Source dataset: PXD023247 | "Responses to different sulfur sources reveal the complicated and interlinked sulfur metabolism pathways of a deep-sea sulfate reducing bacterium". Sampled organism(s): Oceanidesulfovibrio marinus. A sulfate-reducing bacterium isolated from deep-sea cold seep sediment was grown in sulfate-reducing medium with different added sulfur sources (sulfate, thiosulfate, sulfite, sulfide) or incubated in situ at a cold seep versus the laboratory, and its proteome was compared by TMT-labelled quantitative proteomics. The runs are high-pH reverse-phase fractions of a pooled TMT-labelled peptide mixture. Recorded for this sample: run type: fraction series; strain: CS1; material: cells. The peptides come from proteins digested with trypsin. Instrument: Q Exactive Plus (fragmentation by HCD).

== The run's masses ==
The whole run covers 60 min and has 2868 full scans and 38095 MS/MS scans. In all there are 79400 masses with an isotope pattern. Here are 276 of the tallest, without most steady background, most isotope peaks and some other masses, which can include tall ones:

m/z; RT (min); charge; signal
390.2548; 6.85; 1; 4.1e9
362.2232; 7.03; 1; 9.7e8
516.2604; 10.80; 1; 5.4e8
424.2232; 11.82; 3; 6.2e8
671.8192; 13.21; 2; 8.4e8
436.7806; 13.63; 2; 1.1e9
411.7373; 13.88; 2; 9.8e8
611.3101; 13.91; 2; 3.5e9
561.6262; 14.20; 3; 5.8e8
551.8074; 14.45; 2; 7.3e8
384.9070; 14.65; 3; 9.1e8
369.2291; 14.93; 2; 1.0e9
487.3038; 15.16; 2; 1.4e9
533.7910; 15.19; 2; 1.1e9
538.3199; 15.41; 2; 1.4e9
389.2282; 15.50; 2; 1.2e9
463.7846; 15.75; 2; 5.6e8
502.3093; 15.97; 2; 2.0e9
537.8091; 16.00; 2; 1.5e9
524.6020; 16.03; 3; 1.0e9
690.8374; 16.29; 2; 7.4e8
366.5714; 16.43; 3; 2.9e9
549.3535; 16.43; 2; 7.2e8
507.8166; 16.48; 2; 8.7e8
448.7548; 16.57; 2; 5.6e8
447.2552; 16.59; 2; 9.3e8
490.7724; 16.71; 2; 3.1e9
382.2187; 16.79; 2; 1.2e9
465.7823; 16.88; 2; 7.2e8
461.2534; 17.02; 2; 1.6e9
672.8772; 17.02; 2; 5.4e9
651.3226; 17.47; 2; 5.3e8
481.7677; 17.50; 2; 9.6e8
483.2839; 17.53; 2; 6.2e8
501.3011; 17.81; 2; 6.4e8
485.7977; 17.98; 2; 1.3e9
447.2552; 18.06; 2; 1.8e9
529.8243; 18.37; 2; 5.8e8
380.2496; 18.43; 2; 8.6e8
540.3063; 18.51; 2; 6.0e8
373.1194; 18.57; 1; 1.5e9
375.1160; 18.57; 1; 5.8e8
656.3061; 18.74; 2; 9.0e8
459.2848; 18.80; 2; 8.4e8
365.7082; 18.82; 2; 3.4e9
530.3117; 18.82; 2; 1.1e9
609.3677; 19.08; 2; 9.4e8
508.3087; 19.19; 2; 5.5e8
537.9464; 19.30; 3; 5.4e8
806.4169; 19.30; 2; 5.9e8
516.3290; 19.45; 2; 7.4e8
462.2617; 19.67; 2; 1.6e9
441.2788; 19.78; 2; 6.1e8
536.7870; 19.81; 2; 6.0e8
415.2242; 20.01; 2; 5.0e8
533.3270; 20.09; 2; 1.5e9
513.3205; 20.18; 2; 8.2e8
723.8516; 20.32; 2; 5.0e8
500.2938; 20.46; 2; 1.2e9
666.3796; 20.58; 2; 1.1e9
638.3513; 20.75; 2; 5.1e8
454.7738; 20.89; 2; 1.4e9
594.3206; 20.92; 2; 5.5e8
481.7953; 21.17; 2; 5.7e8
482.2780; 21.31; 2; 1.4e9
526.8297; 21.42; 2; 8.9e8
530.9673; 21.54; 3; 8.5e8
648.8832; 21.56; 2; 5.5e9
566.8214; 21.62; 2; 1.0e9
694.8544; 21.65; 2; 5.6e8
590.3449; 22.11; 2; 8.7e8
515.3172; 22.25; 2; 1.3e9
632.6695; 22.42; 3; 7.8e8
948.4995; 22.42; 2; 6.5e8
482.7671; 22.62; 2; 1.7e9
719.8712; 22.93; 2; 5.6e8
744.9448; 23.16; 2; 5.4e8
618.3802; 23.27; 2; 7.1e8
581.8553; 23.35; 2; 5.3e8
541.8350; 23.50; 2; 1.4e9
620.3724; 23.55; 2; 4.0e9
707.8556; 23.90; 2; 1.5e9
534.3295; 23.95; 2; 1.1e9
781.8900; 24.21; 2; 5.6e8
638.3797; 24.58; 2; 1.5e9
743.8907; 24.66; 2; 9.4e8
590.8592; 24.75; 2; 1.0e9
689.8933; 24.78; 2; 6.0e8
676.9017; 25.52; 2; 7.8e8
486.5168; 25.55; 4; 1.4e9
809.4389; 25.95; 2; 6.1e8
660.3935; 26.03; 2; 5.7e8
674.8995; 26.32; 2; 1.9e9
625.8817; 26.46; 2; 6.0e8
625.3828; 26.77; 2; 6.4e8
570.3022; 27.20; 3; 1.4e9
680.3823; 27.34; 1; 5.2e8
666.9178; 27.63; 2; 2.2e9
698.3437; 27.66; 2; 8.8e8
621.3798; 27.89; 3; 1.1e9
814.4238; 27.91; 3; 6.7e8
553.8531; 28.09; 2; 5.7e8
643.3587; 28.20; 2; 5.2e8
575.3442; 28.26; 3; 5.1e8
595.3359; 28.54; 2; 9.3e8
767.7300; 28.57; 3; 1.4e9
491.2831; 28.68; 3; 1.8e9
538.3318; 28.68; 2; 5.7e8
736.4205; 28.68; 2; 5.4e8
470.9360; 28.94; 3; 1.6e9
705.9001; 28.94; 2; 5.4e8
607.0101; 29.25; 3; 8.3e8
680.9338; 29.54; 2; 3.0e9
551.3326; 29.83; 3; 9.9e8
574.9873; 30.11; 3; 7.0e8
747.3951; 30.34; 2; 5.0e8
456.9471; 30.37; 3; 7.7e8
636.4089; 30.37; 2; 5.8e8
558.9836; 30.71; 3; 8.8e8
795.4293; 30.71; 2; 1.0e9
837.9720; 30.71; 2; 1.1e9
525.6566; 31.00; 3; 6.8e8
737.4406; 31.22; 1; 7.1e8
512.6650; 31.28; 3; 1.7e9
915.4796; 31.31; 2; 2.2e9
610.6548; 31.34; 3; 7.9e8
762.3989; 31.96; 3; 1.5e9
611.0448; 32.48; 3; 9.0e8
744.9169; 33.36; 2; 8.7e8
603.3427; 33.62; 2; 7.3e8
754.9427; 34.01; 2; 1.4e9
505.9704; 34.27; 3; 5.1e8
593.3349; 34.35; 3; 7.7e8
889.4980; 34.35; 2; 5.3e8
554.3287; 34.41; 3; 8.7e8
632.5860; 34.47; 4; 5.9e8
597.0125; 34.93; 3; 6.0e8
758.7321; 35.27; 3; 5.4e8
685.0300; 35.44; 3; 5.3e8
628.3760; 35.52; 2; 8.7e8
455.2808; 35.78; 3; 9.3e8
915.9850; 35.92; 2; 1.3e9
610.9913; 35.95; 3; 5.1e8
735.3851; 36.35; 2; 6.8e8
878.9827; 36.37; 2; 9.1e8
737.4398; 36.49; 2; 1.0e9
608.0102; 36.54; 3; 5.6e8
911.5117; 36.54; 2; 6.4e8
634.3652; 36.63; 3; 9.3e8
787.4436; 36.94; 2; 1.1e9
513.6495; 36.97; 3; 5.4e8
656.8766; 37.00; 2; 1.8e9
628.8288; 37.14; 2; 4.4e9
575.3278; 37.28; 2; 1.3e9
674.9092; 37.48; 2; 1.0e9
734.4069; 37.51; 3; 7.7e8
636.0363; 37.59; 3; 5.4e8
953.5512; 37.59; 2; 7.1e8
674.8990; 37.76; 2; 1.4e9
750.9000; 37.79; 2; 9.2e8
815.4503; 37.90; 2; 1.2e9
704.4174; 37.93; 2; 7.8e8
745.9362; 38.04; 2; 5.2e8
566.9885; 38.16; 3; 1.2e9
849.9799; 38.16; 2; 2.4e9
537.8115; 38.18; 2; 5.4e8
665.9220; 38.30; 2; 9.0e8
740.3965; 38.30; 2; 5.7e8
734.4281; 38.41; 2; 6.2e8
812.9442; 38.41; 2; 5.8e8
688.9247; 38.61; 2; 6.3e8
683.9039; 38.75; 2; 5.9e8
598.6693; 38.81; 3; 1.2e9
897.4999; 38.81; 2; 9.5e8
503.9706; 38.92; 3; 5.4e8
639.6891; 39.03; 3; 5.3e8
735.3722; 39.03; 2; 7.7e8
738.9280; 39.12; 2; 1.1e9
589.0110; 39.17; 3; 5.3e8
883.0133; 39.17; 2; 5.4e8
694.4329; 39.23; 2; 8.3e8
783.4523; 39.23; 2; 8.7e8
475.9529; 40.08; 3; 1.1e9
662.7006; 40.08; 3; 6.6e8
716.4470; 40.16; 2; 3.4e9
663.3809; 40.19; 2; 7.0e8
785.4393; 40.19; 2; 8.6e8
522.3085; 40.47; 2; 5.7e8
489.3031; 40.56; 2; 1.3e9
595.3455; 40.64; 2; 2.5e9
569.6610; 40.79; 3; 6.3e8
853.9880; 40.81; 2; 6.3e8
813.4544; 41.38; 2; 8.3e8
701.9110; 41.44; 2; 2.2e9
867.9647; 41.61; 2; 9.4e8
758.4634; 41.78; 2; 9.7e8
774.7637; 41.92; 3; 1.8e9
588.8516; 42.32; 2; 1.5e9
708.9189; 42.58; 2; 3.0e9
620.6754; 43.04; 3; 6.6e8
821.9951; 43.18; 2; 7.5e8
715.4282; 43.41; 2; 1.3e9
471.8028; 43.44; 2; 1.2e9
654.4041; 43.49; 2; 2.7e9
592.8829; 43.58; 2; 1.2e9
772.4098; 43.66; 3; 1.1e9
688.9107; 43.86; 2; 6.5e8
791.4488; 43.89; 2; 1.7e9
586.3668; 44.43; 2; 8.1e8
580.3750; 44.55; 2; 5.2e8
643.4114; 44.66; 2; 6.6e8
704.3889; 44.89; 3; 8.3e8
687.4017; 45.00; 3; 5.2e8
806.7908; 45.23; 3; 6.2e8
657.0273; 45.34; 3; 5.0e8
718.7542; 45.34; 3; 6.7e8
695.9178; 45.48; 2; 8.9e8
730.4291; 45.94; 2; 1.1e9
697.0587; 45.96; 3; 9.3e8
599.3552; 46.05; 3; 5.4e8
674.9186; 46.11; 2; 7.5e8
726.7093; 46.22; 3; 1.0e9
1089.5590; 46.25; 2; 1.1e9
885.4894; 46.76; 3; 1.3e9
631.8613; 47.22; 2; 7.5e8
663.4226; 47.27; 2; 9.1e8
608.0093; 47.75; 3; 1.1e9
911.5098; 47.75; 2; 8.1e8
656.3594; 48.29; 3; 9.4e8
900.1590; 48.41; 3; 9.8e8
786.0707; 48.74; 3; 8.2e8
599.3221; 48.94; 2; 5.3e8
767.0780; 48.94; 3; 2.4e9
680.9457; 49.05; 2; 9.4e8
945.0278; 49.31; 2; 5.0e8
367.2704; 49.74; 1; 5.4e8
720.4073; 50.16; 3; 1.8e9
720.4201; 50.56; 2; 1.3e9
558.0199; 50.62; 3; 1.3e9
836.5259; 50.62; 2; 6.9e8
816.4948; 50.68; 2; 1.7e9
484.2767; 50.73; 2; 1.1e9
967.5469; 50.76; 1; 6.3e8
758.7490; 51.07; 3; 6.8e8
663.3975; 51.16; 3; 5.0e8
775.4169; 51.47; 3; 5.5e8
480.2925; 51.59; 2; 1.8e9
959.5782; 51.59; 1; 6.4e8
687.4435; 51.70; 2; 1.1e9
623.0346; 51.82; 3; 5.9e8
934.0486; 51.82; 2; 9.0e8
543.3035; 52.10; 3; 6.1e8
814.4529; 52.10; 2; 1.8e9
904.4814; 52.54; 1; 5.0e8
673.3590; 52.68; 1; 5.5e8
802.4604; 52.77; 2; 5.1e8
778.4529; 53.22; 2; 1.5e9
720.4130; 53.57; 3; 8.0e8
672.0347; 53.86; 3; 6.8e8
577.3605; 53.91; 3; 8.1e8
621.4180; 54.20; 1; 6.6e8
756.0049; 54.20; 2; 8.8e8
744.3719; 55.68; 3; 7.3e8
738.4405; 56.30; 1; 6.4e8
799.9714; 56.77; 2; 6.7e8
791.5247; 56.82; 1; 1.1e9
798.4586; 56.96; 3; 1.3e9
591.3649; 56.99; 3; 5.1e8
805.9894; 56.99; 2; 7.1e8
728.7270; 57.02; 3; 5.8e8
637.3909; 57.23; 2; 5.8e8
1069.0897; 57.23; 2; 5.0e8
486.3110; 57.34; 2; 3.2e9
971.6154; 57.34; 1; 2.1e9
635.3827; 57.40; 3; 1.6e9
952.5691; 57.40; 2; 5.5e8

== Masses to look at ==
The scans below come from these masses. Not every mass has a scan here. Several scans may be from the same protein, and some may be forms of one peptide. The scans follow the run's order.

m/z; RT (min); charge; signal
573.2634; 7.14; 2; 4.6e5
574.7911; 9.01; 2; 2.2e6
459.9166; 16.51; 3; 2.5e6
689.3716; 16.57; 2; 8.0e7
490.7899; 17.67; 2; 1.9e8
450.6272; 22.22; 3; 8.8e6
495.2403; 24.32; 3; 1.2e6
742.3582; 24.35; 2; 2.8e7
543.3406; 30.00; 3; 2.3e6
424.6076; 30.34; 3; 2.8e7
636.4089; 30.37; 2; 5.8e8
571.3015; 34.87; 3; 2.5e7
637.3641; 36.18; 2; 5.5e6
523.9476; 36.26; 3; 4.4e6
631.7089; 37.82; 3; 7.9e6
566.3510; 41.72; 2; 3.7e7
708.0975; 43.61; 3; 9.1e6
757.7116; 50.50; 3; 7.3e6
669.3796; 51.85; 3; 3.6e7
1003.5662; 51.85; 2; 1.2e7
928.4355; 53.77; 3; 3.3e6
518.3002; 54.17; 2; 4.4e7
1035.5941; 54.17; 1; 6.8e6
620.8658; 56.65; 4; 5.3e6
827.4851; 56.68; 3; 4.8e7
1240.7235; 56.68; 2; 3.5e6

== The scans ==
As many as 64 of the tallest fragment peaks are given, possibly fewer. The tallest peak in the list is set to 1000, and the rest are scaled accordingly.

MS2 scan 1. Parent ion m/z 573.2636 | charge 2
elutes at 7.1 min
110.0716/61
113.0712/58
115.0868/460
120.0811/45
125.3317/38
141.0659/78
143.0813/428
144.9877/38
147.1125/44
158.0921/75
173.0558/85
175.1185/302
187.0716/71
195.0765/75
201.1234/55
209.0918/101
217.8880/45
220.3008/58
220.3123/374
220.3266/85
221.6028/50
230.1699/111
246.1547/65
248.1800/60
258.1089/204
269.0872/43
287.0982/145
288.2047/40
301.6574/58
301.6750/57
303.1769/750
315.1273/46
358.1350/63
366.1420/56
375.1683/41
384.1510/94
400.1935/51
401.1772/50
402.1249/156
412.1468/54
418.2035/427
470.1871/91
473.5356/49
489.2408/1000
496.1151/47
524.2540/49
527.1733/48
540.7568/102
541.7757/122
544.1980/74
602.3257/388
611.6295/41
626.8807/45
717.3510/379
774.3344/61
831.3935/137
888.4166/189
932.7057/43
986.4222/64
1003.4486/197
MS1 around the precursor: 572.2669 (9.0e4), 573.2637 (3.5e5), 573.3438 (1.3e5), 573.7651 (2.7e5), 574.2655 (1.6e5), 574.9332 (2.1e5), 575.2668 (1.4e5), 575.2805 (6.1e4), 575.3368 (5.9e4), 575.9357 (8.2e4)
Identified fragments: -
ID: no confident match

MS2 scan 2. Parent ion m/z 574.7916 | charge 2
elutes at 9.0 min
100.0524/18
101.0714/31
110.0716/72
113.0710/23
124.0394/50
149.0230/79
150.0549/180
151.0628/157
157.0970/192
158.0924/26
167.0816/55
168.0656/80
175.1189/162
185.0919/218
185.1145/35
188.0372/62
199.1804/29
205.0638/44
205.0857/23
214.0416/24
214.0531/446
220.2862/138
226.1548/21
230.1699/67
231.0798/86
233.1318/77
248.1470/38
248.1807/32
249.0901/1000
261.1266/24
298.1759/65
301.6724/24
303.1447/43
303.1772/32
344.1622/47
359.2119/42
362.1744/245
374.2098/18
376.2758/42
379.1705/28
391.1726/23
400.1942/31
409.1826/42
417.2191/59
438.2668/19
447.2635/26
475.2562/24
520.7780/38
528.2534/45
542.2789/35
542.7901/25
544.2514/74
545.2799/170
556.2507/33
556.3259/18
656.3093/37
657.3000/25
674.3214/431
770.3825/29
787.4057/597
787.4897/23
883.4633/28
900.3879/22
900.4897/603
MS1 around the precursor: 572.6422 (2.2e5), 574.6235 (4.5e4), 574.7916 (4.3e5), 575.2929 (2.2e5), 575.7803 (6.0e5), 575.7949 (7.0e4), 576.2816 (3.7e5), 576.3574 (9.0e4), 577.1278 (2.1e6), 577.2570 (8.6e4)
Identified fragments: immonium Q at 101.07 | y1-NH3 at 158.09 | y1 at 175.12 | b2-CH4SO at 185.09 | b2-H2O at 231.08 | int(M[+15.9949]I-CO) at 233.13 | b2 at 249.09 | int(M[+15.9949]I) at 261.13 | b3-CH4SO at 298.18 | y2 at 303.18 | b3-H2O at 344.16 | b3 at 362.17 | int(M[+15.9949]II) at 374.21 | y3-NH3 at 400.19 | y3 at 417.22 | a4 at 447.26 | b4 at 475.26 | y4-NH3 at 528.25 | parent-CH4SO(2+) at 542.79 | y4 at 545.28 | y5-H2O at 656.31 | y5-NH3 at 657.30 | y5 at 674.32 | y6-NH3 at 770.38 | y6 at 787.41 | y7-NH3 at 883.46 | y7 at 900.49
ID: TM[+15.9949]IIEQNQR
ID confidence: 99%

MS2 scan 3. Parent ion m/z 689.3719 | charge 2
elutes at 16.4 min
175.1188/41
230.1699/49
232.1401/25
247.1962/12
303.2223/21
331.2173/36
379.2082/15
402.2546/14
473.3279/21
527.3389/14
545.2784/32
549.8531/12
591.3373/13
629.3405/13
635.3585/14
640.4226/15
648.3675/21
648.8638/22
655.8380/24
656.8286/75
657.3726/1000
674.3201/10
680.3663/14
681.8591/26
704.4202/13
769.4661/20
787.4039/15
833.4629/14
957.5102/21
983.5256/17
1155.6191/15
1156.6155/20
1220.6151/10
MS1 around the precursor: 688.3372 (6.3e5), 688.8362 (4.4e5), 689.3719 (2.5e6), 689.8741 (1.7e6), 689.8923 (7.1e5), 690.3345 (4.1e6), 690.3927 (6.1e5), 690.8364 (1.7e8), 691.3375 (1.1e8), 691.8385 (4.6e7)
Relative to scan 2, this peptide measures about 229.16 Da heavier. Shared peaks include scan 2's y1, y4, y5 and y6. Shifted by that mass: that scan's b3 to 591.34, b4 to 704.42.
Identified fragments: y1 at 175.12 | tag ion at 230.17 | a1 at 303.22 | b1 at 331.22 | b3-CH4SO at 527.34 | y4 at 545.28 | b3 at 591.34 | b4-CH4SO at 640.42 | parent-CH4SO(2+) at 657.37 | y5 at 674.32 | parent-H2O(2+) at 680.37 | b4 at 704.42 | b5-CH4SO at 769.47 | y6 at 787.40 | b5 at 833.46 | y8-CH4SO at 983.53
ID: [+229.1629]-TM[+15.9949]IIEQNQR
ID confidence: 90%

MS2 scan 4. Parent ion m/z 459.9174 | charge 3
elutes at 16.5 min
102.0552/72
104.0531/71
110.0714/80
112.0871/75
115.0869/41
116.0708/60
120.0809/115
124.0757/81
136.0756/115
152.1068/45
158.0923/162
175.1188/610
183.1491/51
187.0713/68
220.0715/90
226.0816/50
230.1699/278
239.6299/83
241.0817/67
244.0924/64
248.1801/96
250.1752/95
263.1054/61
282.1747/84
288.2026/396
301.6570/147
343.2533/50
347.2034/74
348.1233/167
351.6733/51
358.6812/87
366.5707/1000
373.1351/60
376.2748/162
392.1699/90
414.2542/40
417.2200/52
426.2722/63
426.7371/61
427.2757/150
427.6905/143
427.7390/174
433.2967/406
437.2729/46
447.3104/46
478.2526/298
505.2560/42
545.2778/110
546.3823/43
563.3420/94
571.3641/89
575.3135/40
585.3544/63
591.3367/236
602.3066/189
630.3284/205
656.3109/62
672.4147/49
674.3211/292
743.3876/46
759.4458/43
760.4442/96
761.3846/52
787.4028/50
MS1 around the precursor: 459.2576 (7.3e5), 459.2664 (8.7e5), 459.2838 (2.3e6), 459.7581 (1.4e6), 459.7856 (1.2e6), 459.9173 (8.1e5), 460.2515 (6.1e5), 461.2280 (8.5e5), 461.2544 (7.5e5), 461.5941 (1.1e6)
The same neutral mass as scan 3, at another charge and at about the same time. Shared peaks include that scan's b3, y1, y4, y5 and y6.
Identified fragments: immonium E at 102.06 | immonium M at 104.05 | immonium R-NH3 at 112.09 | y1-NH3 at 158.09 | y1 at 175.12 | tag ion at 230.17 | b2-CH4SO at 414.25 | y3 at 417.22 | b2 at 478.25 | y4 at 545.28 | a3 at 563.34 | b3 at 591.34 | y5-H2O at 656.31 | y5 at 674.32 | y6 at 787.40
ID: [+229.1629]-TM[+15.9949]IIEQNQR
ID confidence: 99%

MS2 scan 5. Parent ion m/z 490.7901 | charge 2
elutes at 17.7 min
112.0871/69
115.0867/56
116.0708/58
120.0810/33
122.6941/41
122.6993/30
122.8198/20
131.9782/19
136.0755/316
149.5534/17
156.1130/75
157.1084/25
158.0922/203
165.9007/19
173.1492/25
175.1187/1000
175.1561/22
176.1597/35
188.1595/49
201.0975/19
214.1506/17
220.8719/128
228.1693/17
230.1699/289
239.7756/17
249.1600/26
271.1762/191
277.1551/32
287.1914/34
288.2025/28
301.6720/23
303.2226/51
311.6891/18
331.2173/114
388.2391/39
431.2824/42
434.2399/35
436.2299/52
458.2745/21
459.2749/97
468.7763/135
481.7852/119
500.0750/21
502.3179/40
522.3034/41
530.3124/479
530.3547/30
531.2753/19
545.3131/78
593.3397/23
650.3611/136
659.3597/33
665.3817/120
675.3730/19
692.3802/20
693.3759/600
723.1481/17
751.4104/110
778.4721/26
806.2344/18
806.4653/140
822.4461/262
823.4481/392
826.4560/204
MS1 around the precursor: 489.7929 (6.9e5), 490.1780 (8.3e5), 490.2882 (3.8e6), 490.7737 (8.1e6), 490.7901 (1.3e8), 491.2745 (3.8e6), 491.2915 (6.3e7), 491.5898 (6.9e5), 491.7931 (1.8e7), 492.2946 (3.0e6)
Identified fragments: immonium R-NH3 at 112.09 | immonium Y at 136.08 | y1-H2O at 157.11 | y1-NH3 at 158.09 | y1 at 175.12 | tag ion at 230.17 | int(YL-CO) at 249.16 | y2-NH3 at 271.18 | int(YL) at 277.16 | y2 at 288.20 | a1 at 303.22 | b1 at 331.22 | b2 at 388.24 | a3 at 431.28 | y3-NH3 at 434.24 | b3 at 459.27 | parent-H2O(2+) at 481.79 | a4 at 502.32 | y4 at 522.30 | b4 at 530.31 | y5 at 593.34 | y6 at 650.36 | a5 at 665.38 | b5 at 693.38 | b6 at 806.47
ID: [+229.1629]-TGAAYLR
ID confidence: 99%

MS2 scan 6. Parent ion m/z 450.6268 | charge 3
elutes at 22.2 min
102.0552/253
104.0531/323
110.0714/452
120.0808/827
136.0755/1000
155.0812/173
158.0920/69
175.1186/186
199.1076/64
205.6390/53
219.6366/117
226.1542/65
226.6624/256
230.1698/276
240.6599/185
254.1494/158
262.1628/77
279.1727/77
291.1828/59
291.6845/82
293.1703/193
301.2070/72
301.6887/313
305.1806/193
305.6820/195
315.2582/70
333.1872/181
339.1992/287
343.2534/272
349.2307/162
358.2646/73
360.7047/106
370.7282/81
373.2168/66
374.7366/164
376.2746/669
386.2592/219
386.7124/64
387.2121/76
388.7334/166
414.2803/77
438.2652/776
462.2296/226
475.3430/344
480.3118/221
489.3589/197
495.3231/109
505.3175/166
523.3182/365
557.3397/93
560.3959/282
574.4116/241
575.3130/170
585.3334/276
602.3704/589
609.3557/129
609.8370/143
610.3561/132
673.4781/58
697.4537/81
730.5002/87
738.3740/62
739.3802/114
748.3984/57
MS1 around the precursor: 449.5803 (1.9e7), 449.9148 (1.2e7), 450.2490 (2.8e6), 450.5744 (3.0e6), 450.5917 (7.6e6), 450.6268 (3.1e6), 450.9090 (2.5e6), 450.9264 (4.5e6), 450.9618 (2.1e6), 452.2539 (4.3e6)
Identified fragments: immonium H at 110.07 | tag ion at 230.17 | int(PGV) at 254.15 | b3(2+) at 262.16 | b5(2+) at 339.20 | a2 at 358.26 | y1 at 376.27 | b2 at 386.26 | b6(2+) at 388.73 | y6(2+) at 414.28 | b7(2+) at 438.27 | y2 at 475.34 | a3 at 495.32 | b3 at 523.32 | y3 at 574.41 | y4 at 673.48 | y5 at 730.50
ID: [+229.1629]-GVHPGVVVK[+229.1629]
ID confidence: 99%
Further peaks fit a co-eluting peptide: [+229.1629]-LHEYLESAR, 3+, precursor 449.58. Ions: y1 at 175.12 | y3 at 333.19 | y4 at 462.23 | b2 at 480.31 | y5 at 575.31 | b3 at 609.36 | y6 at 738.37

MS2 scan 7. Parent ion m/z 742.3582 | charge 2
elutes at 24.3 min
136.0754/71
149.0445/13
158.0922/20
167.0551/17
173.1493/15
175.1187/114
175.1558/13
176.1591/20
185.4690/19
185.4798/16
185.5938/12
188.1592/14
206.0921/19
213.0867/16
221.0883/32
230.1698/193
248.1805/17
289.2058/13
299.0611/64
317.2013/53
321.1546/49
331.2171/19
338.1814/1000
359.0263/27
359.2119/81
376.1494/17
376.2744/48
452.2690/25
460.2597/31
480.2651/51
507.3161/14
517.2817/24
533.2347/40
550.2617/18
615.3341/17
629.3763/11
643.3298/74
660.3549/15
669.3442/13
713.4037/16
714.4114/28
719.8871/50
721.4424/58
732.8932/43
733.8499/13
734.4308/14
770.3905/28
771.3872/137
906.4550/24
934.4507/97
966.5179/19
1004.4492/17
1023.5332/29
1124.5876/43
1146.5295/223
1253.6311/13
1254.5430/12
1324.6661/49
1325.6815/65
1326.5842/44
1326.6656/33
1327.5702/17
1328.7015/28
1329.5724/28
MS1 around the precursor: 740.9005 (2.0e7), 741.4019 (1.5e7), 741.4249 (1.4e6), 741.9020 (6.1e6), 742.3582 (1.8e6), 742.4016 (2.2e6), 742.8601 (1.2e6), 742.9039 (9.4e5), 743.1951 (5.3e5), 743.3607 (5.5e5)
Identified fragments: immonium Y at 136.08 | y1-NH3 at 158.09 | y1 at 175.12 | int(PD) at 213.09 | tag ion at 230.17 | a1 at 289.21 | b1 at 317.20 | y2-NH3 at 321.15 | y2 at 338.18 | int(YPD) at 376.15 | a2 at 452.27 | b2 at 480.27 | y4-NH3 at 533.23 | y4 at 550.26 | a3 at 615.33 | b3 at 643.33 | parent-NH3(2+) at 733.85 | b4 at 771.39 | a5 at 906.46 | b5 at 934.45 | y7 at 1004.45 | b7 at 1146.53
ID: [+229.1629]-SYYQYPDYR
ID confidence: 99%

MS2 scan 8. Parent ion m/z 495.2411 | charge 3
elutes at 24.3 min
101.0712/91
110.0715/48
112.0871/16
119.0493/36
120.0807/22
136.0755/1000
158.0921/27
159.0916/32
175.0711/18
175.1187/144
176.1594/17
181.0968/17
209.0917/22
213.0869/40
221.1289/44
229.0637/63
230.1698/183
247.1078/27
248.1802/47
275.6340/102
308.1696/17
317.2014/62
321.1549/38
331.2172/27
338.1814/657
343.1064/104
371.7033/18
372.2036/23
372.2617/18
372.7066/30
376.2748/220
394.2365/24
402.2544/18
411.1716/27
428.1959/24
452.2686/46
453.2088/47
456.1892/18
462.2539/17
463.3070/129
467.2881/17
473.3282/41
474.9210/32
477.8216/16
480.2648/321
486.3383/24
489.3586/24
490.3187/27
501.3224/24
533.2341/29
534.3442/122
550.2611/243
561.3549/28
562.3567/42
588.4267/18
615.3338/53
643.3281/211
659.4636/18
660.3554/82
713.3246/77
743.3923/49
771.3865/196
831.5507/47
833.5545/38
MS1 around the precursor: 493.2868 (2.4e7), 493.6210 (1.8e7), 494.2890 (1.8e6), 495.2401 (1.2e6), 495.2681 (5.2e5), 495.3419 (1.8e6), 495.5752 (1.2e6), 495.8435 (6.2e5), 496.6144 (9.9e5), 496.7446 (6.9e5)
The same neutral mass as scan 7, at another charge and at about the same time. The peaks in common include scan 7's b1, b2, b3, b4, y1, y2 and y4.
Identified fragments: immonium Q at 101.07 | immonium R-NH3 at 112.09 | immonium Y at 136.08 | y1-NH3 at 158.09 | y1 at 175.12 | int(PD) at 213.09 | tag ion at 230.17 | y4(2+) at 275.63 | b1 at 317.20 | y2-NH3 at 321.15 | y2 at 338.18 | a2 at 452.27 | y3 at 453.21 | b2-H2O at 462.25 | b2 at 480.26 | y4-NH3 at 533.23 | y4 at 550.26 | a3 at 615.33 | b3 at 643.33 | y5 at 713.32 | a4 at 743.39 | b4 at 771.39
ID: [+229.1629]-SYYQYPDYR
ID confidence: 99%

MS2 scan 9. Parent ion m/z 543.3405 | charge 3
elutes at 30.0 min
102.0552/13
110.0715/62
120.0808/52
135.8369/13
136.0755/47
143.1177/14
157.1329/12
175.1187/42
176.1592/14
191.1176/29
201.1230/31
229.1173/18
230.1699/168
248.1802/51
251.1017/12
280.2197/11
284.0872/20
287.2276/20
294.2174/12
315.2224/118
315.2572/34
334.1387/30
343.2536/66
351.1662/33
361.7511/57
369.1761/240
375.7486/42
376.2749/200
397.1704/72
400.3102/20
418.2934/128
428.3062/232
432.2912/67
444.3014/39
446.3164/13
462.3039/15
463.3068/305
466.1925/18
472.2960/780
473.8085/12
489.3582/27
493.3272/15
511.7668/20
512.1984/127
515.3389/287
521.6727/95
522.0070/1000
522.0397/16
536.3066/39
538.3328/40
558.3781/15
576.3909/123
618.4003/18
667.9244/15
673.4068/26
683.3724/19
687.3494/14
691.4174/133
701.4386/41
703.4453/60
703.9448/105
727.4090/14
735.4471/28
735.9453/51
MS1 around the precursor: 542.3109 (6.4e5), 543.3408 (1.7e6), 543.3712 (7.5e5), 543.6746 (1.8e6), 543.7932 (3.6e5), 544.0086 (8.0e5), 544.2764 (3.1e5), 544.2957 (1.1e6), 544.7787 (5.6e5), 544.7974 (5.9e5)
Identified fragments: immonium E at 102.06 | immonium Y at 136.08 | tag ion at 230.17 | b1(2+) at 294.22 | b2(2+) at 375.75 | y1 at 376.27 | b3(2+) at 432.29 | y2 at 489.36 | parent-CH4SO(3+) at 522.01 | y3 at 618.40 | y4-CH4SO at 701.44
ID: [+229.1629]-K[+229.1629]YIM[+15.9949]ELK[+229.1629]
ID confidence: 90%

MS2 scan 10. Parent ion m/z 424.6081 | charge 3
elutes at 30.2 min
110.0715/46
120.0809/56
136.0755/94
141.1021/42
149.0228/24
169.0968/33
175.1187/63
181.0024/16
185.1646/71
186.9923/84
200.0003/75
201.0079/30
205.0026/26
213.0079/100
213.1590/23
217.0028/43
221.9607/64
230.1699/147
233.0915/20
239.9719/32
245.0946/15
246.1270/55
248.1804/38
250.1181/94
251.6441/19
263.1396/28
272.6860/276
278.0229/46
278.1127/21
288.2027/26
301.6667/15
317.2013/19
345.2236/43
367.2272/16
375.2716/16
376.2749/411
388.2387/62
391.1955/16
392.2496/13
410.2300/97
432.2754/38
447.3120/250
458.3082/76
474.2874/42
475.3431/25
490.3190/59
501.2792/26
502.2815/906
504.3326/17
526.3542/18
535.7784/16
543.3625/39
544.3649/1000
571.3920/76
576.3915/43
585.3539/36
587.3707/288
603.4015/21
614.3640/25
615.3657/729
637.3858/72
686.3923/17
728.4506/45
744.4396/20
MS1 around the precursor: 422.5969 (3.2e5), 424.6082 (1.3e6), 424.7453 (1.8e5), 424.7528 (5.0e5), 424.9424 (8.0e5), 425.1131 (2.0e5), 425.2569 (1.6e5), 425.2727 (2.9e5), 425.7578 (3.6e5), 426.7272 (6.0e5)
Identified fragments: int(PA-CO) at 141.10 | int(PA) at 169.10 | tag ion at 230.17 | y3(2+) at 272.69 | b1 at 317.20 | y1 at 376.27 | b2 at 388.24 | y2 at 447.31 | a3 at 474.29 | b3 at 502.28 | y3-H2O at 526.35 | y3 at 544.36 | a4 at 587.37 | b4 at 615.37 | b5 at 728.45
ID: [+229.1629]-SANIIPAK[+229.1629]
ID confidence: 99%

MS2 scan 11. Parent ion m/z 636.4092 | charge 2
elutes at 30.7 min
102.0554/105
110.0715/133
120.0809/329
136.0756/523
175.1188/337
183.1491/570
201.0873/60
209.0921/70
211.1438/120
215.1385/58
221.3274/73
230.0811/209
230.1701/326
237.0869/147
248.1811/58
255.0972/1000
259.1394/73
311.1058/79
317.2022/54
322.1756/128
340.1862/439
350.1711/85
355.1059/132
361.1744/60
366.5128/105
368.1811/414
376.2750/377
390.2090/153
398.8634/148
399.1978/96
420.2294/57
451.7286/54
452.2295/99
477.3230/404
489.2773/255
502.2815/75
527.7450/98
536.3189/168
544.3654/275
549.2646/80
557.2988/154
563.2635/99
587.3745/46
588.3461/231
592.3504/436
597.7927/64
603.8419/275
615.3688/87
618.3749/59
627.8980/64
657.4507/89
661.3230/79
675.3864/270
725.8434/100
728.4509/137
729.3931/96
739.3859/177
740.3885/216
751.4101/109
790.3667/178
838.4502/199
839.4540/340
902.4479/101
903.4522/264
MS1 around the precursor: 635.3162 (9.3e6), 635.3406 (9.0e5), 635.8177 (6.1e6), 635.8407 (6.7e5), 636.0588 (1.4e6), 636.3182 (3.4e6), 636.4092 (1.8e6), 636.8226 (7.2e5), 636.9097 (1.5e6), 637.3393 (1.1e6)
The same neutral mass as scan 10, in a different charge state and at about the same time. Shared peaks include that scan's b1, b3, b4, b5, y1 and y3.
Identified fragments: tag ion at 230.17 | b1 at 317.20 | y1 at 376.28 | b3 at 502.28 | y3 at 544.37 | a4 at 587.37 | b4 at 615.37 | parent-NH3(2+) at 627.90 | y4 at 657.45 | b5 at 728.45
ID: [+229.1629]-SANIIPAK[+229.1629]
ID confidence: 90%

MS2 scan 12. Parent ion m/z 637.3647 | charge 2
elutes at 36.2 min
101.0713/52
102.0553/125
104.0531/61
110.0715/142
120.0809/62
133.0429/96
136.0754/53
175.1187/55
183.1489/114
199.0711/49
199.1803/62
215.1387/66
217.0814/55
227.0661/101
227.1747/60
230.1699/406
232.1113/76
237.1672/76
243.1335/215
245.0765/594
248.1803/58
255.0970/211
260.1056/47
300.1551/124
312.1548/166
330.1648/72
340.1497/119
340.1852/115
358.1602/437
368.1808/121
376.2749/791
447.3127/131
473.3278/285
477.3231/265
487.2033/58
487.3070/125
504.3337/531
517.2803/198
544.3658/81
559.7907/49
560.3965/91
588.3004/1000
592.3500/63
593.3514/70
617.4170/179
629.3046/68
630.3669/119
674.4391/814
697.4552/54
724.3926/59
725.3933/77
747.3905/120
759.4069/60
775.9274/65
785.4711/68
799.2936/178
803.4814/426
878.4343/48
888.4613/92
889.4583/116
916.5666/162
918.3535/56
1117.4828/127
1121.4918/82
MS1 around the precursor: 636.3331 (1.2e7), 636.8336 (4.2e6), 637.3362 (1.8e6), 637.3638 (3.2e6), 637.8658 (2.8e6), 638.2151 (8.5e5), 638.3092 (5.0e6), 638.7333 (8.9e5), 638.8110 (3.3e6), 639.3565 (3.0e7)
Identified fragments: immonium Q at 101.07 | a1 at 102.06 | int(IL-CO) at 199.18 | int(LE-CO) at 215.14 | a2 at 217.08 | b2-H2O at 227.07 | int(IL) at 227.17 | tag ion at 230.17 | int(LE) at 243.13 | b2 at 245.08 | int(LEG) at 300.16 | a3 at 330.16 | b3-H2O at 340.15 | b3 at 358.16 | y1 at 376.27 | y2-NH3 at 487.31 | y2 at 504.33 | y3 at 617.42 | y4 at 674.44 | y5-H2O at 785.47 | y5 at 803.48 | y6 at 916.57
ID: EDILEGLQK[+229.1629]
ID confidence: 99%

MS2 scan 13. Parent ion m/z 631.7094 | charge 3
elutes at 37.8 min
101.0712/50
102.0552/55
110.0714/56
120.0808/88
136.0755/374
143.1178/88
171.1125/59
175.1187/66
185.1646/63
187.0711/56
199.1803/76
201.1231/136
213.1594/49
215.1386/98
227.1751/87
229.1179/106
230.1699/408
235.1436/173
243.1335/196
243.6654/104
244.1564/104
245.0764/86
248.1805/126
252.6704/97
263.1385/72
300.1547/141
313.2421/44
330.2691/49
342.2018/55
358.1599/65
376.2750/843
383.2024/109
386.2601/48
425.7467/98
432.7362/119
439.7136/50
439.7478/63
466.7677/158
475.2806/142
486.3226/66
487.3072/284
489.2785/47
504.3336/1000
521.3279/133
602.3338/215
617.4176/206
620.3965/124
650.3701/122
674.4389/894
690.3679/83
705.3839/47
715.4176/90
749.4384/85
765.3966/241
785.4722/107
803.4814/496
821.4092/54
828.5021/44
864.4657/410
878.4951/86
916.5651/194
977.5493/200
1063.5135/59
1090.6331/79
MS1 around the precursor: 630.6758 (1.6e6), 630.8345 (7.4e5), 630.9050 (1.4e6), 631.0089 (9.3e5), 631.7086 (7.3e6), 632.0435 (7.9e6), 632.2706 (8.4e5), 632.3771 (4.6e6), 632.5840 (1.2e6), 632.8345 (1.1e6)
Compared with scan 12, the neutral mass is about 619.39 Da heavier. Shared peaks include that scan's y1, y2, y3, y4, y5 and y6. Shifted by that mass: that scan's b2 to 864.47 (b5 here), b3 to 977.55 (b6 here).
Identified fragments: immonium Q at 101.07 | immonium E at 102.06 | immonium Y at 136.08 | int(GL-CO) at 143.12 | int(GL) at 171.11 | int(EG) at 187.07 | int(IL-CO) at 199.18 | int(DI-CO) at 201.12 | int(LE-CO) at 215.14 | int(IL) at 227.18 | int(DI) at 229.12 | tag ion at 230.17 | a2 at 235.14 | int(LE) at 243.13 | y2-NH3(2+) at 244.16 | int(ED) at 245.08 | y2(2+) at 252.67 | b2 at 263.14 | int(LEG) at 300.15 | int(DIL) at 342.20 | int(EDI) at 358.16 | y1 at 376.28 | b5(2+) at 432.74 | y2-H2O at 486.32 | y2-NH3 at 487.31 | b6(2+) at 489.28 | y2 at 504.33 | int(YK[+229.1629]) at 521.33 | int(K[+229.1629]ED) at 602.33 | y3 at 617.42 | b3 at 620.40 | int(YK[+229.1629]E) at 650.37 | y4 at 674.44 | int(K[+229.1629]EDI) at 715.42 | b4 at 749.44 | int(YK[+229.1629]ED) at 765.40 | y5-H2O at 785.47 | y5 at 803.48 | b5 at 864.47 | y6 at 916.57 | b6 at 977.55 | b7 at 1090.63
ID: VYK[+229.1629]EDILEGLQK[+229.1629]
ID confidence: 99%

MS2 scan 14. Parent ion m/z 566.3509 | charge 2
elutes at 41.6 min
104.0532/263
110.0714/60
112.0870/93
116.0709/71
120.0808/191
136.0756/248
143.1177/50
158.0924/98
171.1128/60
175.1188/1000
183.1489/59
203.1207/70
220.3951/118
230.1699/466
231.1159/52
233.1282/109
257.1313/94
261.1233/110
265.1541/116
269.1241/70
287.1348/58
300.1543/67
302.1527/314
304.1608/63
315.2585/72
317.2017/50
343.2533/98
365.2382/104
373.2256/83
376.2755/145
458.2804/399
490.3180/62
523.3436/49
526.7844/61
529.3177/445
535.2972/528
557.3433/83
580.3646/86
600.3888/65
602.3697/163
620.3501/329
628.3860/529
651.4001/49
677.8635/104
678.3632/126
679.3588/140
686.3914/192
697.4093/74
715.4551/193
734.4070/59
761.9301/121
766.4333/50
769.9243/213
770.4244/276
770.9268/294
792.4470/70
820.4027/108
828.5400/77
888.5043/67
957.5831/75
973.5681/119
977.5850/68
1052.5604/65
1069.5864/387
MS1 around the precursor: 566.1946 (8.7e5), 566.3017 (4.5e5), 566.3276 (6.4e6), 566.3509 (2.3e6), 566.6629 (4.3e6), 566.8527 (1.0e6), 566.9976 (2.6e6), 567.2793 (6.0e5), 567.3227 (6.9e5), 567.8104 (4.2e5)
Identified fragments: immonium R-NH3 at 112.09 | y1-NH3 at 158.09 | y1 at 175.12 | tag ion at 230.17 | y2-NH3 at 287.13 | y2 at 304.16 | b1 at 317.20 | parent-H2O(2+) at 557.34 | b4 at 602.37 | b5 at 715.46 | b6 at 828.54 | b7 at 957.58
ID: [+229.1629]-SLTALLER
ID confidence: 99%

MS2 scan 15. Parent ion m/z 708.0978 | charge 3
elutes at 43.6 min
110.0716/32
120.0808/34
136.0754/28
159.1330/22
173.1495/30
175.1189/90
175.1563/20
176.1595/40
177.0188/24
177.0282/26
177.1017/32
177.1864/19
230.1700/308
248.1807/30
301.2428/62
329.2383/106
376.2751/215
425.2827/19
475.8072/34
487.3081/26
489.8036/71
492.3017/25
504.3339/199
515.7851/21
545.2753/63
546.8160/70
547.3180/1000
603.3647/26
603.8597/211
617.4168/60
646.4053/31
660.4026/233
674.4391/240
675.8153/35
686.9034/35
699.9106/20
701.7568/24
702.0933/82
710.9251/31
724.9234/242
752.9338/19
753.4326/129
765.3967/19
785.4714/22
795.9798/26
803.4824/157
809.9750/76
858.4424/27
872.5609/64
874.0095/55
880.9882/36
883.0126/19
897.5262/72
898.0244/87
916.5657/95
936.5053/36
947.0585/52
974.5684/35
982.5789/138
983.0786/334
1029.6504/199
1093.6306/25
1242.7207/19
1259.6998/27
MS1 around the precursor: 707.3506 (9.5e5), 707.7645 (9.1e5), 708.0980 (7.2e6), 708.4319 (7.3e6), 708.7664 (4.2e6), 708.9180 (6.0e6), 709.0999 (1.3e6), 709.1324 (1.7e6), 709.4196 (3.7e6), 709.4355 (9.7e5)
Against scan 13, the neutral mass is about 229.17 Da heavier. Shared peaks include scan 13's y1, y2, y3, y4, y5 and y6. Moved by the same mass, divided by the ion's charge: that scan's b2 to 492.30, b5 to 1093.63, b5(2+) to 547.32, b6(2+) to 603.86.
Identified fragments: immonium Y at 136.08 | tag ion at 230.17 | a1 at 301.24 | b1 at 329.24 | y1 at 376.28 | b3(2+) at 425.28 | y2-NH3 at 487.31 | b4(2+) at 489.80 | b2 at 492.30 | y2 at 504.33 | b5(2+) at 547.32 | b6(2+) at 603.86 | y3 at 617.42 | b7(2+) at 660.40 | y4 at 674.44 | parent-H2O(3+) at 702.09 | b8(2+) at 724.92 | b9(2+) at 753.43 | int(YK[+229.1629]ED) at 765.40 | y5-H2O at 785.47 | y5 at 803.48 | b10(2+) at 809.98 | b11(2+) at 874.01 | y11(2+) at 897.53 | y11(2+) 13C at 898.02 | y6 at 916.57 | y7 at 1029.65 | b5 at 1093.63
ID: [+229.1629]-VYK[+229.1629]EDILEGLQK[+229.1629]
ID confidence: 99%

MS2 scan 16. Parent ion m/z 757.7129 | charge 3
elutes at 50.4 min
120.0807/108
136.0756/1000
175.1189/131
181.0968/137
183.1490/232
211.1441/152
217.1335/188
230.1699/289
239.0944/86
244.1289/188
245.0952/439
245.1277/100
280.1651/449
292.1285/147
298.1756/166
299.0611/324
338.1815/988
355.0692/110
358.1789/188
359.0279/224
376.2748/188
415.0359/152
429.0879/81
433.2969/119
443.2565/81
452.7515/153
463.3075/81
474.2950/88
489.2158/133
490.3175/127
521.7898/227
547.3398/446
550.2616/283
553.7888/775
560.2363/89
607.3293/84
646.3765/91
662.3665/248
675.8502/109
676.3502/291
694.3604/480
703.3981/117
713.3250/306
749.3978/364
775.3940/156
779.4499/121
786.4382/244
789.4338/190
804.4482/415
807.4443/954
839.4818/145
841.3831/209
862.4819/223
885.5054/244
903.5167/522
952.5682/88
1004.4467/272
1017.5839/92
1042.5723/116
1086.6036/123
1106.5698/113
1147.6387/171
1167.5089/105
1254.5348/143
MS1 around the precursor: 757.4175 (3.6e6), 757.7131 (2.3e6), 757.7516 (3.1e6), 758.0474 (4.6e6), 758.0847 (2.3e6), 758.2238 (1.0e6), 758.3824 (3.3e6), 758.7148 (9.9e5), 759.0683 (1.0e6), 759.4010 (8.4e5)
Against scan 7, the neutral mass is about 787.42 Da heavier. The peaks in common include that scan's y1, y2, y4 and y7.
Identified fragments: immonium F at 120.08 | immonium Y at 136.08 | y1 at 175.12 | tag ion at 230.17 | int(SLP-H2O) at 280.17 | int(SLP) at 298.18 | y2 at 338.18 | y4 at 550.26 | b3 at 607.33 | b4-H2O at 676.35 | b4 at 694.36 | y5 at 713.33 | a5 at 779.45 | b5-H2O at 789.43 | b5 at 807.44 | y6 at 841.38 | y7 at 1004.45 | b7 at 1017.58 | b8-H2O at 1086.60 | y8 at 1167.51 | y9 at 1254.53
ID: [+229.1629]-ETFSLPLSYYQYPDYR
ID confidence: 99%

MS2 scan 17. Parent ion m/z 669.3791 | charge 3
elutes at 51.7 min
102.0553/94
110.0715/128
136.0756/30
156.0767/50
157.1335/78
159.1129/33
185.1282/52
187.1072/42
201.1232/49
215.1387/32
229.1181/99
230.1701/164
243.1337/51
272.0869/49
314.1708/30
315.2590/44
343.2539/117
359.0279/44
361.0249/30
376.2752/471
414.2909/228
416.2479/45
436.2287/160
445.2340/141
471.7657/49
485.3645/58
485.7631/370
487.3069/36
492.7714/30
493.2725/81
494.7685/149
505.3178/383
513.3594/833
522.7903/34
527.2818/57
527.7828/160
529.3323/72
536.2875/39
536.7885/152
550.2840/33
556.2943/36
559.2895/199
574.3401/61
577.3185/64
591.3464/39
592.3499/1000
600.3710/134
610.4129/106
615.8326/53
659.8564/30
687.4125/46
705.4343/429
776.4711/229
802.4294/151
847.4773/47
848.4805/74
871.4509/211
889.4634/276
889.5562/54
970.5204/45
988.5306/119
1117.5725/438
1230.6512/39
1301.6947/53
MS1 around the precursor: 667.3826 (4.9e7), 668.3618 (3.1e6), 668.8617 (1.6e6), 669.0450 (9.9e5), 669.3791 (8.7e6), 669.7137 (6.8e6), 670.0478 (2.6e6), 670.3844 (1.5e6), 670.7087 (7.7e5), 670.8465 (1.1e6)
Identified fragments: immonium E at 102.06 | int(LA-CO) at 157.13 | int(SV-CO) at 159.11 | int(LA) at 185.13 | int(SV) at 187.11 | int(IS) at 201.12 | int(EL-CO) at 215.14 | int(VE) at 229.12 | tag ion at 230.17 | int(EL) at 243.13 | int(ELA) at 314.17 | y1 at 376.28 | b1 at 416.25 | y2-H2O at 487.31 | y12(3+) at 493.27 | y2 at 505.32 | b2 at 529.33 | y3-H2O at 574.34 | y3 at 592.35 | b3 at 600.37 | y4 at 705.43 | y5 at 776.47 | b5 at 802.43 | b6-H2O at 871.45 | b6 at 889.46 | y6 at 889.56 | b7-H2O at 970.52 | b7 at 988.53 | b8 at 1117.57 | b9 at 1230.65 | b10 at 1301.69
ID: [+229.1629]-WLASDSVELAISEK[+229.1629]
ID confidence: 99%

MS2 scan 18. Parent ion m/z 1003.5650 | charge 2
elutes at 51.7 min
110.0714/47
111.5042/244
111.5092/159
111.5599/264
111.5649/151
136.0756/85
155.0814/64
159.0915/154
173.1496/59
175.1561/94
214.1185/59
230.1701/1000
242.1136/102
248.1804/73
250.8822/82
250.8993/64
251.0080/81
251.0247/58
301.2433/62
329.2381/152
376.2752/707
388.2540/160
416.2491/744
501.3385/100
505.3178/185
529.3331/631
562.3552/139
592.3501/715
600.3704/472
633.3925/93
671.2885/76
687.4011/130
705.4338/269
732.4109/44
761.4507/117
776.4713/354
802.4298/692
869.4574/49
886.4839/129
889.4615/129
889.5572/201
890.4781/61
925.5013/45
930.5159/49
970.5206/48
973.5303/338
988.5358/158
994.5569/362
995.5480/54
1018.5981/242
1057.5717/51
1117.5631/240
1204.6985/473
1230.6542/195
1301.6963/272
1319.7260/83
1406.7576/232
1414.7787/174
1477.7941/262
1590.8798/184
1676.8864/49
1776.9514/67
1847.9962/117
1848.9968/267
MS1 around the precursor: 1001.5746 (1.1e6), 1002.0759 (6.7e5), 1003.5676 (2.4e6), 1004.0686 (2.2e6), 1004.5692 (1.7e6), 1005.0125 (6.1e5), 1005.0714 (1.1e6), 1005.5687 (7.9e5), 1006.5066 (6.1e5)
Same neutral mass as scan 17, at another charge and at about the same time. The peaks in common include that scan's b9, b10, y1, y2, y3, y4, y5 and y6.
Identified fragments: immonium W at 159.09 | tag ion at 230.17 | y1 at 376.28 | a1 at 388.25 | b1 at 416.25 | a2 at 501.34 | y2 at 505.32 | b2 at 529.33 | y3 at 592.35 | b3 at 600.37 | b4 at 687.40 | y4 at 705.43 | y5 at 776.47 | b5 at 802.43 | b6 at 889.46 | y6 at 889.56 | b7-H2O at 970.52 | b7 at 988.54 | parent-H2O(2+) at 994.56 | y7 at 1018.60 | b8 at 1117.56 | y9 at 1204.70 | b9 at 1230.65 | b10 at 1301.70 | y10 at 1319.73 | y11 at 1406.76 | b11 at 1414.78 | y12 at 1477.79 | y13 at 1590.88
ID: [+229.1629]-WLASDSVELAISEK[+229.1629]
ID confidence: 99%

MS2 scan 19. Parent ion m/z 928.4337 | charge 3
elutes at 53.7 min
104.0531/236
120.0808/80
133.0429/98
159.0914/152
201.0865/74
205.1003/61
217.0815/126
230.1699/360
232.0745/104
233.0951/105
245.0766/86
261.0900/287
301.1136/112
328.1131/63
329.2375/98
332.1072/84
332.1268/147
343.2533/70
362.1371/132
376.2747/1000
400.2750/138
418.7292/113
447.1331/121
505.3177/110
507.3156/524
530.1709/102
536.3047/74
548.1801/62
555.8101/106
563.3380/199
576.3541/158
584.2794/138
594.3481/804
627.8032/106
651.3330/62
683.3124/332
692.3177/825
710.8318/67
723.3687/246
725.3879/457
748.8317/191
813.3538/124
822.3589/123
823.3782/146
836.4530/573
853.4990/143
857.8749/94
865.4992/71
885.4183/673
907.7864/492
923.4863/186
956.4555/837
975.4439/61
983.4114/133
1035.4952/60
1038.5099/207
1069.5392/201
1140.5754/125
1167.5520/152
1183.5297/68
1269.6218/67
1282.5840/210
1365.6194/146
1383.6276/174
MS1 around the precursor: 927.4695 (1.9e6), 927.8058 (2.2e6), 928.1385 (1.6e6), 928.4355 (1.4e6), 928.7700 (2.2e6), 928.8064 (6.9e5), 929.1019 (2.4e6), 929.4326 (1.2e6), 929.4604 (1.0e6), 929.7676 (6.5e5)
Identified fragments: immonium M at 104.05 | immonium C(cam) at 133.04 | int(EA) at 201.09 | int(TM-CO) at 205.10 | int(DT) at 217.08 | tag ion at 230.17 | int(AC[+57.0215]) at 232.07 | int(TM) at 233.10 | int(DE) at 245.08 | int(ME) at 261.09 | b1 at 329.24 | int(SDE) at 332.11 | int(MEA) at 332.13 | int(TME) at 362.14 | y1 at 376.27 | b2 at 400.28 | int(SDED) at 447.13 | y2 at 507.32 | b3 at 563.34 | y3 at 594.35 | y10-NH3(2+) at 692.32 | b4 at 723.37 | y4 at 725.39 | b5 at 836.45 | y5 at 885.42 | b6 at 923.49 | y6 at 956.46 | b7 at 1038.51 | y7 at 1069.54 | y8 at 1140.58 | b8 at 1167.55 | y9 at 1269.62 | b9 at 1282.58 | b10-H2O at 1365.62 | b10 at 1383.63
ID: [+229.1629]-VAYC[+57.0215]ISDEDTMEAIAC[+57.0215]MSMK[+229.1629]
ID confidence: 99%

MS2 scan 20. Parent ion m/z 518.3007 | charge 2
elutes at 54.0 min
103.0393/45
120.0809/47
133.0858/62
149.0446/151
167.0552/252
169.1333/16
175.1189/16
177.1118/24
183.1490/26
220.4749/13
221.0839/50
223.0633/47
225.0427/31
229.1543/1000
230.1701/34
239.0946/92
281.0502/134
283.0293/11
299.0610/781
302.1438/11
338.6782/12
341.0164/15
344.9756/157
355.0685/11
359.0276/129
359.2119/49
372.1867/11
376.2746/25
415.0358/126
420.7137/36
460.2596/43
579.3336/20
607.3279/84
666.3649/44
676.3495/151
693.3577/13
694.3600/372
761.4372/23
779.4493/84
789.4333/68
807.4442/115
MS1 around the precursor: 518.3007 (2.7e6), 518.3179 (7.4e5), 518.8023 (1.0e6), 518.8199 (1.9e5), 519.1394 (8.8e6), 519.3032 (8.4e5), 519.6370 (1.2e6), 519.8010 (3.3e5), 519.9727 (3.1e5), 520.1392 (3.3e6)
Compared with scan 16, this peptide measures about 1235.53 Da lighter. Recurring here: scan 16's b3, b4 and b5.
Identified fragments: immonium F at 120.08 | y2 at 229.15 | tag ion at 230.17 | b1 at 359.21 | b2 at 460.26 | a3 at 579.33 | b3 at 607.33 | a4 at 666.36 | b4-H2O at 676.35 | b4 at 694.36 | a5 at 779.45 | b5-H2O at 789.43 | b5 at 807.44
ID: [+229.1629]-ETFSLPL
ID confidence: 95%

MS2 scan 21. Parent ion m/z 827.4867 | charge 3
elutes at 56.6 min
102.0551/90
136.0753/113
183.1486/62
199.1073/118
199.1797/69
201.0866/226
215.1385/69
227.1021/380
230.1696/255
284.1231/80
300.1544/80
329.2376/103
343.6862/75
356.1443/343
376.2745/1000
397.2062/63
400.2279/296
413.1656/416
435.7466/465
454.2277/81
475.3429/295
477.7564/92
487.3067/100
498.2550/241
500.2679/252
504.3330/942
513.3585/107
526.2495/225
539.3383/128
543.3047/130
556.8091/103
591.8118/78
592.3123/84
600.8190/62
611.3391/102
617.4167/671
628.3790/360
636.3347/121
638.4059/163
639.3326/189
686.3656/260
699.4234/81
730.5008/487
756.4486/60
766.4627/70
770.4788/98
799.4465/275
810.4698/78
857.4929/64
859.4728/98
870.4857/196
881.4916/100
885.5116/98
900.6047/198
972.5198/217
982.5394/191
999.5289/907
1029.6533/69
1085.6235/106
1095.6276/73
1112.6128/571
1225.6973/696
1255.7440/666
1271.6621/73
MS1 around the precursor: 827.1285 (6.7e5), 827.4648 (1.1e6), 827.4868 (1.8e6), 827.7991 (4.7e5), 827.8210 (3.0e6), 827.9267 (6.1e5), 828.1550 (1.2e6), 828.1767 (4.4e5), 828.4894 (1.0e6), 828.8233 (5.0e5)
Identified fragments: immonium E at 102.06 | int(PE-CO) at 199.11 | int(AE) at 201.09 | int(PE) at 227.10 | tag ion at 230.17 | int(DLA) at 300.15 | b1 at 329.24 | int(PEE) at 356.14 | y1 at 376.27 | int(PEEG) at 413.17 | y2-NH3 at 487.31 | y2 at 504.33 | int(PEEGI) at 526.25 | y3 at 617.42 | y9(2+) at 628.38 | int(PEEGIL) at 639.33 | b4 at 686.37 | y4 at 730.50 | b5 at 799.45 | b6 at 870.49 | y6 at 900.60 | b7 at 999.53 | y7 at 1029.65 | b8 at 1112.61 | b9 at 1225.70 | y9 at 1255.74
ID: [+229.1629]-VNQDLAEIIPEEGILIQK[+229.1629]
ID confidence: 99%

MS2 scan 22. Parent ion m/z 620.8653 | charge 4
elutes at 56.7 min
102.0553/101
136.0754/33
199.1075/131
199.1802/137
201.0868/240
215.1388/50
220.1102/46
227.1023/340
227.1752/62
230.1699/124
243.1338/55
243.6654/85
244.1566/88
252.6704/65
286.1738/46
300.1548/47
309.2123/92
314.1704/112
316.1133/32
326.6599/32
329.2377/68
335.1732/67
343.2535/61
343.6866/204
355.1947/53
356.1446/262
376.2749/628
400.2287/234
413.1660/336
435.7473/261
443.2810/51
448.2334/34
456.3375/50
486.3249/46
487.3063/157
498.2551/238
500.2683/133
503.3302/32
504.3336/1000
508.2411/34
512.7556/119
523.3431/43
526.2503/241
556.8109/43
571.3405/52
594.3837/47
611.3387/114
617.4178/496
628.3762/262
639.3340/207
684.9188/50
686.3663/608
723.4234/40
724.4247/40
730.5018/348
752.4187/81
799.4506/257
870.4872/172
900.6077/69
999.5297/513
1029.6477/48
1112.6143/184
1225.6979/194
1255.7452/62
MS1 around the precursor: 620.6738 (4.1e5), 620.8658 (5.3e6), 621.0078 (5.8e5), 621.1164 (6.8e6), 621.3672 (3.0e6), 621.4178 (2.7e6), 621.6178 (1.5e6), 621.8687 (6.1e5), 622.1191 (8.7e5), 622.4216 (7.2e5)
Same neutral mass as scan 21, at another charge and at about the same time. Shared peaks include that scan's y1, y2, y3, y4, y6, y7, y9 and y9(2+).
Identified fragments: immonium E at 102.06 | int(PE-CO) at 199.11 | int(II-CO) at 199.18 | int(AE) at 201.09 | int(EI-CO) at 215.14 | int(PE) at 227.10 | int(II) at 227.18 | tag ion at 230.17 | int(EI) at 243.13 | y2-NH3(2+) at 244.16 | y2(2+) at 252.67 | int(DLA) at 300.15 | y3(2+) at 309.21 | int(LAE) at 314.17 | int(EEG) at 316.11 | b1 at 329.24 | int(PEE) at 356.14 | y1 at 376.27 | int(PEEG) at 413.17 | b2 at 443.28 | y2-H2O at 486.32 | y2-NH3 at 487.31 | y2 at 504.33 | int(PEEGI) at 526.25 | b3 at 571.34 | y3 at 617.42 | y9(2+) at 628.38 | int(PEEGIL) at 639.33 | y10(2+) at 684.92 | b4 at 686.37 | y4 at 730.50 | b5 at 799.45 | b6 at 870.49 | y6 at 900.61 | b7 at 999.53 | y7 at 1029.65 | b8 at 1112.61 | b9 at 1225.70 | y9 at 1255.75
ID: [+229.1629]-VNQDLAEIIPEEGILIQK[+229.1629]
ID confidence: 99%

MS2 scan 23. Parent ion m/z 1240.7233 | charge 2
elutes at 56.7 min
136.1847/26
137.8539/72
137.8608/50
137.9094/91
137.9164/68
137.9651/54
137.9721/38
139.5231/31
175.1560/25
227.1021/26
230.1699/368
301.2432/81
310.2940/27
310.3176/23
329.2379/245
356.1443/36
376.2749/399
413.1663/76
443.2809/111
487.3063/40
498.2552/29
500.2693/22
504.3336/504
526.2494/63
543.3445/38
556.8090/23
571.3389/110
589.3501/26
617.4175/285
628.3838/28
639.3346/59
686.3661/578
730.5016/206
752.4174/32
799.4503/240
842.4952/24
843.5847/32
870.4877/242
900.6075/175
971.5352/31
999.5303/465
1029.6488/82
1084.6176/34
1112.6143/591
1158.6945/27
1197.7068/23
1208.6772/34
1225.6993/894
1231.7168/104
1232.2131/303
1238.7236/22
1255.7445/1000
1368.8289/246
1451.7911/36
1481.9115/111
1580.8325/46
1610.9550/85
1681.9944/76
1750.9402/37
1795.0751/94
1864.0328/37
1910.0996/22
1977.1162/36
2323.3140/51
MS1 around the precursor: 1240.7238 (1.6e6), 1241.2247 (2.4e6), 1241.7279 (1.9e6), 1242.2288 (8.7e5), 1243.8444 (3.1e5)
Same neutral mass as scan 22, at another charge and at about the same time. The peaks in common include that scan's b9, y1, y2, y3, y4, y6, y7 and y9.
Identified fragments: int(PE) at 227.10 | tag ion at 230.17 | a1 at 301.24 | b1 at 329.24 | int(PEE) at 356.14 | y1 at 376.27 | int(PEEG) at 413.17 | b2 at 443.28 | y2-NH3 at 487.31 | y2 at 504.33 | int(PEEGI) at 526.25 | a3 at 543.34 | b3 at 571.34 | y3 at 617.42 | int(PEEGIL) at 639.33 | b4 at 686.37 | y4 at 730.50 | b5 at 799.45 | a6 at 842.50 | y5 at 843.58 | b6 at 870.49 | y6 at 900.61 | a7 at 971.54 | b7 at 999.53 | y7 at 1029.65 | a8 at 1084.62 | b8 at 1112.61 | y8 at 1158.69 | a9 at 1197.71 | b9-NH3 at 1208.68 | b9 at 1225.70 | parent-H2O(2+) at 1231.72 | parent-NH3(2+) at 1232.21 | y9-NH3 at 1238.72 | y9 at 1255.74 | y10 at 1368.83 | b11 at 1451.79 | y11 at 1481.91 | b12 at 1580.83 | y12 at 1610.96 | y13 at 1681.99 | b14 at 1750.94 | y14 at 1795.08 | b15 at 1864.03 | y15 at 1910.10 | b16 at 1977.12
ID: [+229.1629]-VNQDLAEIIPEEGILIQK[+229.1629]
ID confidence: 99%

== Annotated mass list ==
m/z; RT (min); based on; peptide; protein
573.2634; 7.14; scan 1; no label; -
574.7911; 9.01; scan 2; TM[+15.9949]IIEQNQR; Beta sliding clamp (A0A6P1ZNG6)
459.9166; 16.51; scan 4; [+229.1629]-TM[+15.9949]IIEQNQR; Beta sliding clamp (A0A6P1ZNG6)
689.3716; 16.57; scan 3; [+229.1629]-TM[+15.9949]IIEQNQR; Beta sliding clamp (A0A6P1ZNG6)
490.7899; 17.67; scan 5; [+229.1629]-TGAAYLR; Beta sliding clamp (A0A6P1ZNG6)
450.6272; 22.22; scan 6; [+229.1629]-GVHPGVVVK[+229.1629]; rimO
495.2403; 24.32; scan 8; [+229.1629]-SYYQYPDYR; Beta sliding clamp (A0A6P1ZNG6)
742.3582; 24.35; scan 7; [+229.1629]-SYYQYPDYR; Beta sliding clamp (A0A6P1ZNG6)
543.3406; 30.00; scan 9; [+229.1629]-K[+229.1629]YIM[+15.9949]ELK[+229.1629]; Beta sliding clamp (A0A6P1ZNG6)
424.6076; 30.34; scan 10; [+229.1629]-SANIIPAK[+229.1629]; Beta sliding clamp (A0A6P1ZNG6)
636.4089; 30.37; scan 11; [+229.1629]-SANIIPAK[+229.1629]; Beta sliding clamp (A0A6P1ZNG6)
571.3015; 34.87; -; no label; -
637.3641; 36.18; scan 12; EDILEGLQK[+229.1629]; Beta sliding clamp (A0A6P1ZNG6)
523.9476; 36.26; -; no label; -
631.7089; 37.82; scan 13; VYK[+229.1629]EDILEGLQK[+229.1629]; Beta sliding clamp (A0A6P1ZNG6)
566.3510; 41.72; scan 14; [+229.1629]-SLTALLER; rimO
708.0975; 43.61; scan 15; [+229.1629]-VYK[+229.1629]EDILEGLQK[+229.1629]; Beta sliding clamp (A0A6P1ZNG6)
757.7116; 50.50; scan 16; [+229.1629]-ETFSLPLSYYQYPDYR; Beta sliding clamp (A0A6P1ZNG6)
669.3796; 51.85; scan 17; [+229.1629]-WLASDSVELAISEK[+229.1629]; Beta sliding clamp (A0A6P1ZNG6)
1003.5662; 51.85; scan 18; [+229.1629]-WLASDSVELAISEK[+229.1629]; Beta sliding clamp (A0A6P1ZNG6)
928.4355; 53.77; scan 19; [+229.1629]-VAYC[+57.0215]ISDEDTMEAIAC[+57.0215]MSMK[+229.1629]; Beta sliding clamp (A0A6P1ZNG6)
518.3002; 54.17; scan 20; [+229.1629]-ETFSLPL; Beta sliding clamp (A0A6P1ZNG6)
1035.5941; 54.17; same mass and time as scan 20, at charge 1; [+229.1629]-ETFSLPL; Beta sliding clamp (A0A6P1ZNG6)
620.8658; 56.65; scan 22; [+229.1629]-VNQDLAEIIPEEGILIQK[+229.1629]; Beta sliding clamp (A0A6P1ZNG6)
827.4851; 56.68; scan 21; [+229.1629]-VNQDLAEIIPEEGILIQK[+229.1629]; Beta sliding clamp (A0A6P1ZNG6)
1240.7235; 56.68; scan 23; [+229.1629]-VNQDLAEIIPEEGILIQK[+229.1629]; Beta sliding clamp (A0A6P1ZNG6)

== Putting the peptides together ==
- Scans 2, 3, 4, 5, 7, 8, 9, 10, 11, 12, 13, 15, 16, 17, 18, 19, 20, 21, 22 and 23: 12 peptides of Beta sliding clamp (DQK91_03980, A0A6P1ZNG6). These scans cover residues 5-31, 96-104, 142-161, 188-212, 214-227 and 238-253 of its 388 residues.
- Scans 6 and 14: 2 peptides of Ribosomal protein uS12 methylthiotransferase RimO (rimO, A0A6P1ZP16). These scans cover residues 234-241 and 441-449 of its 464 residues.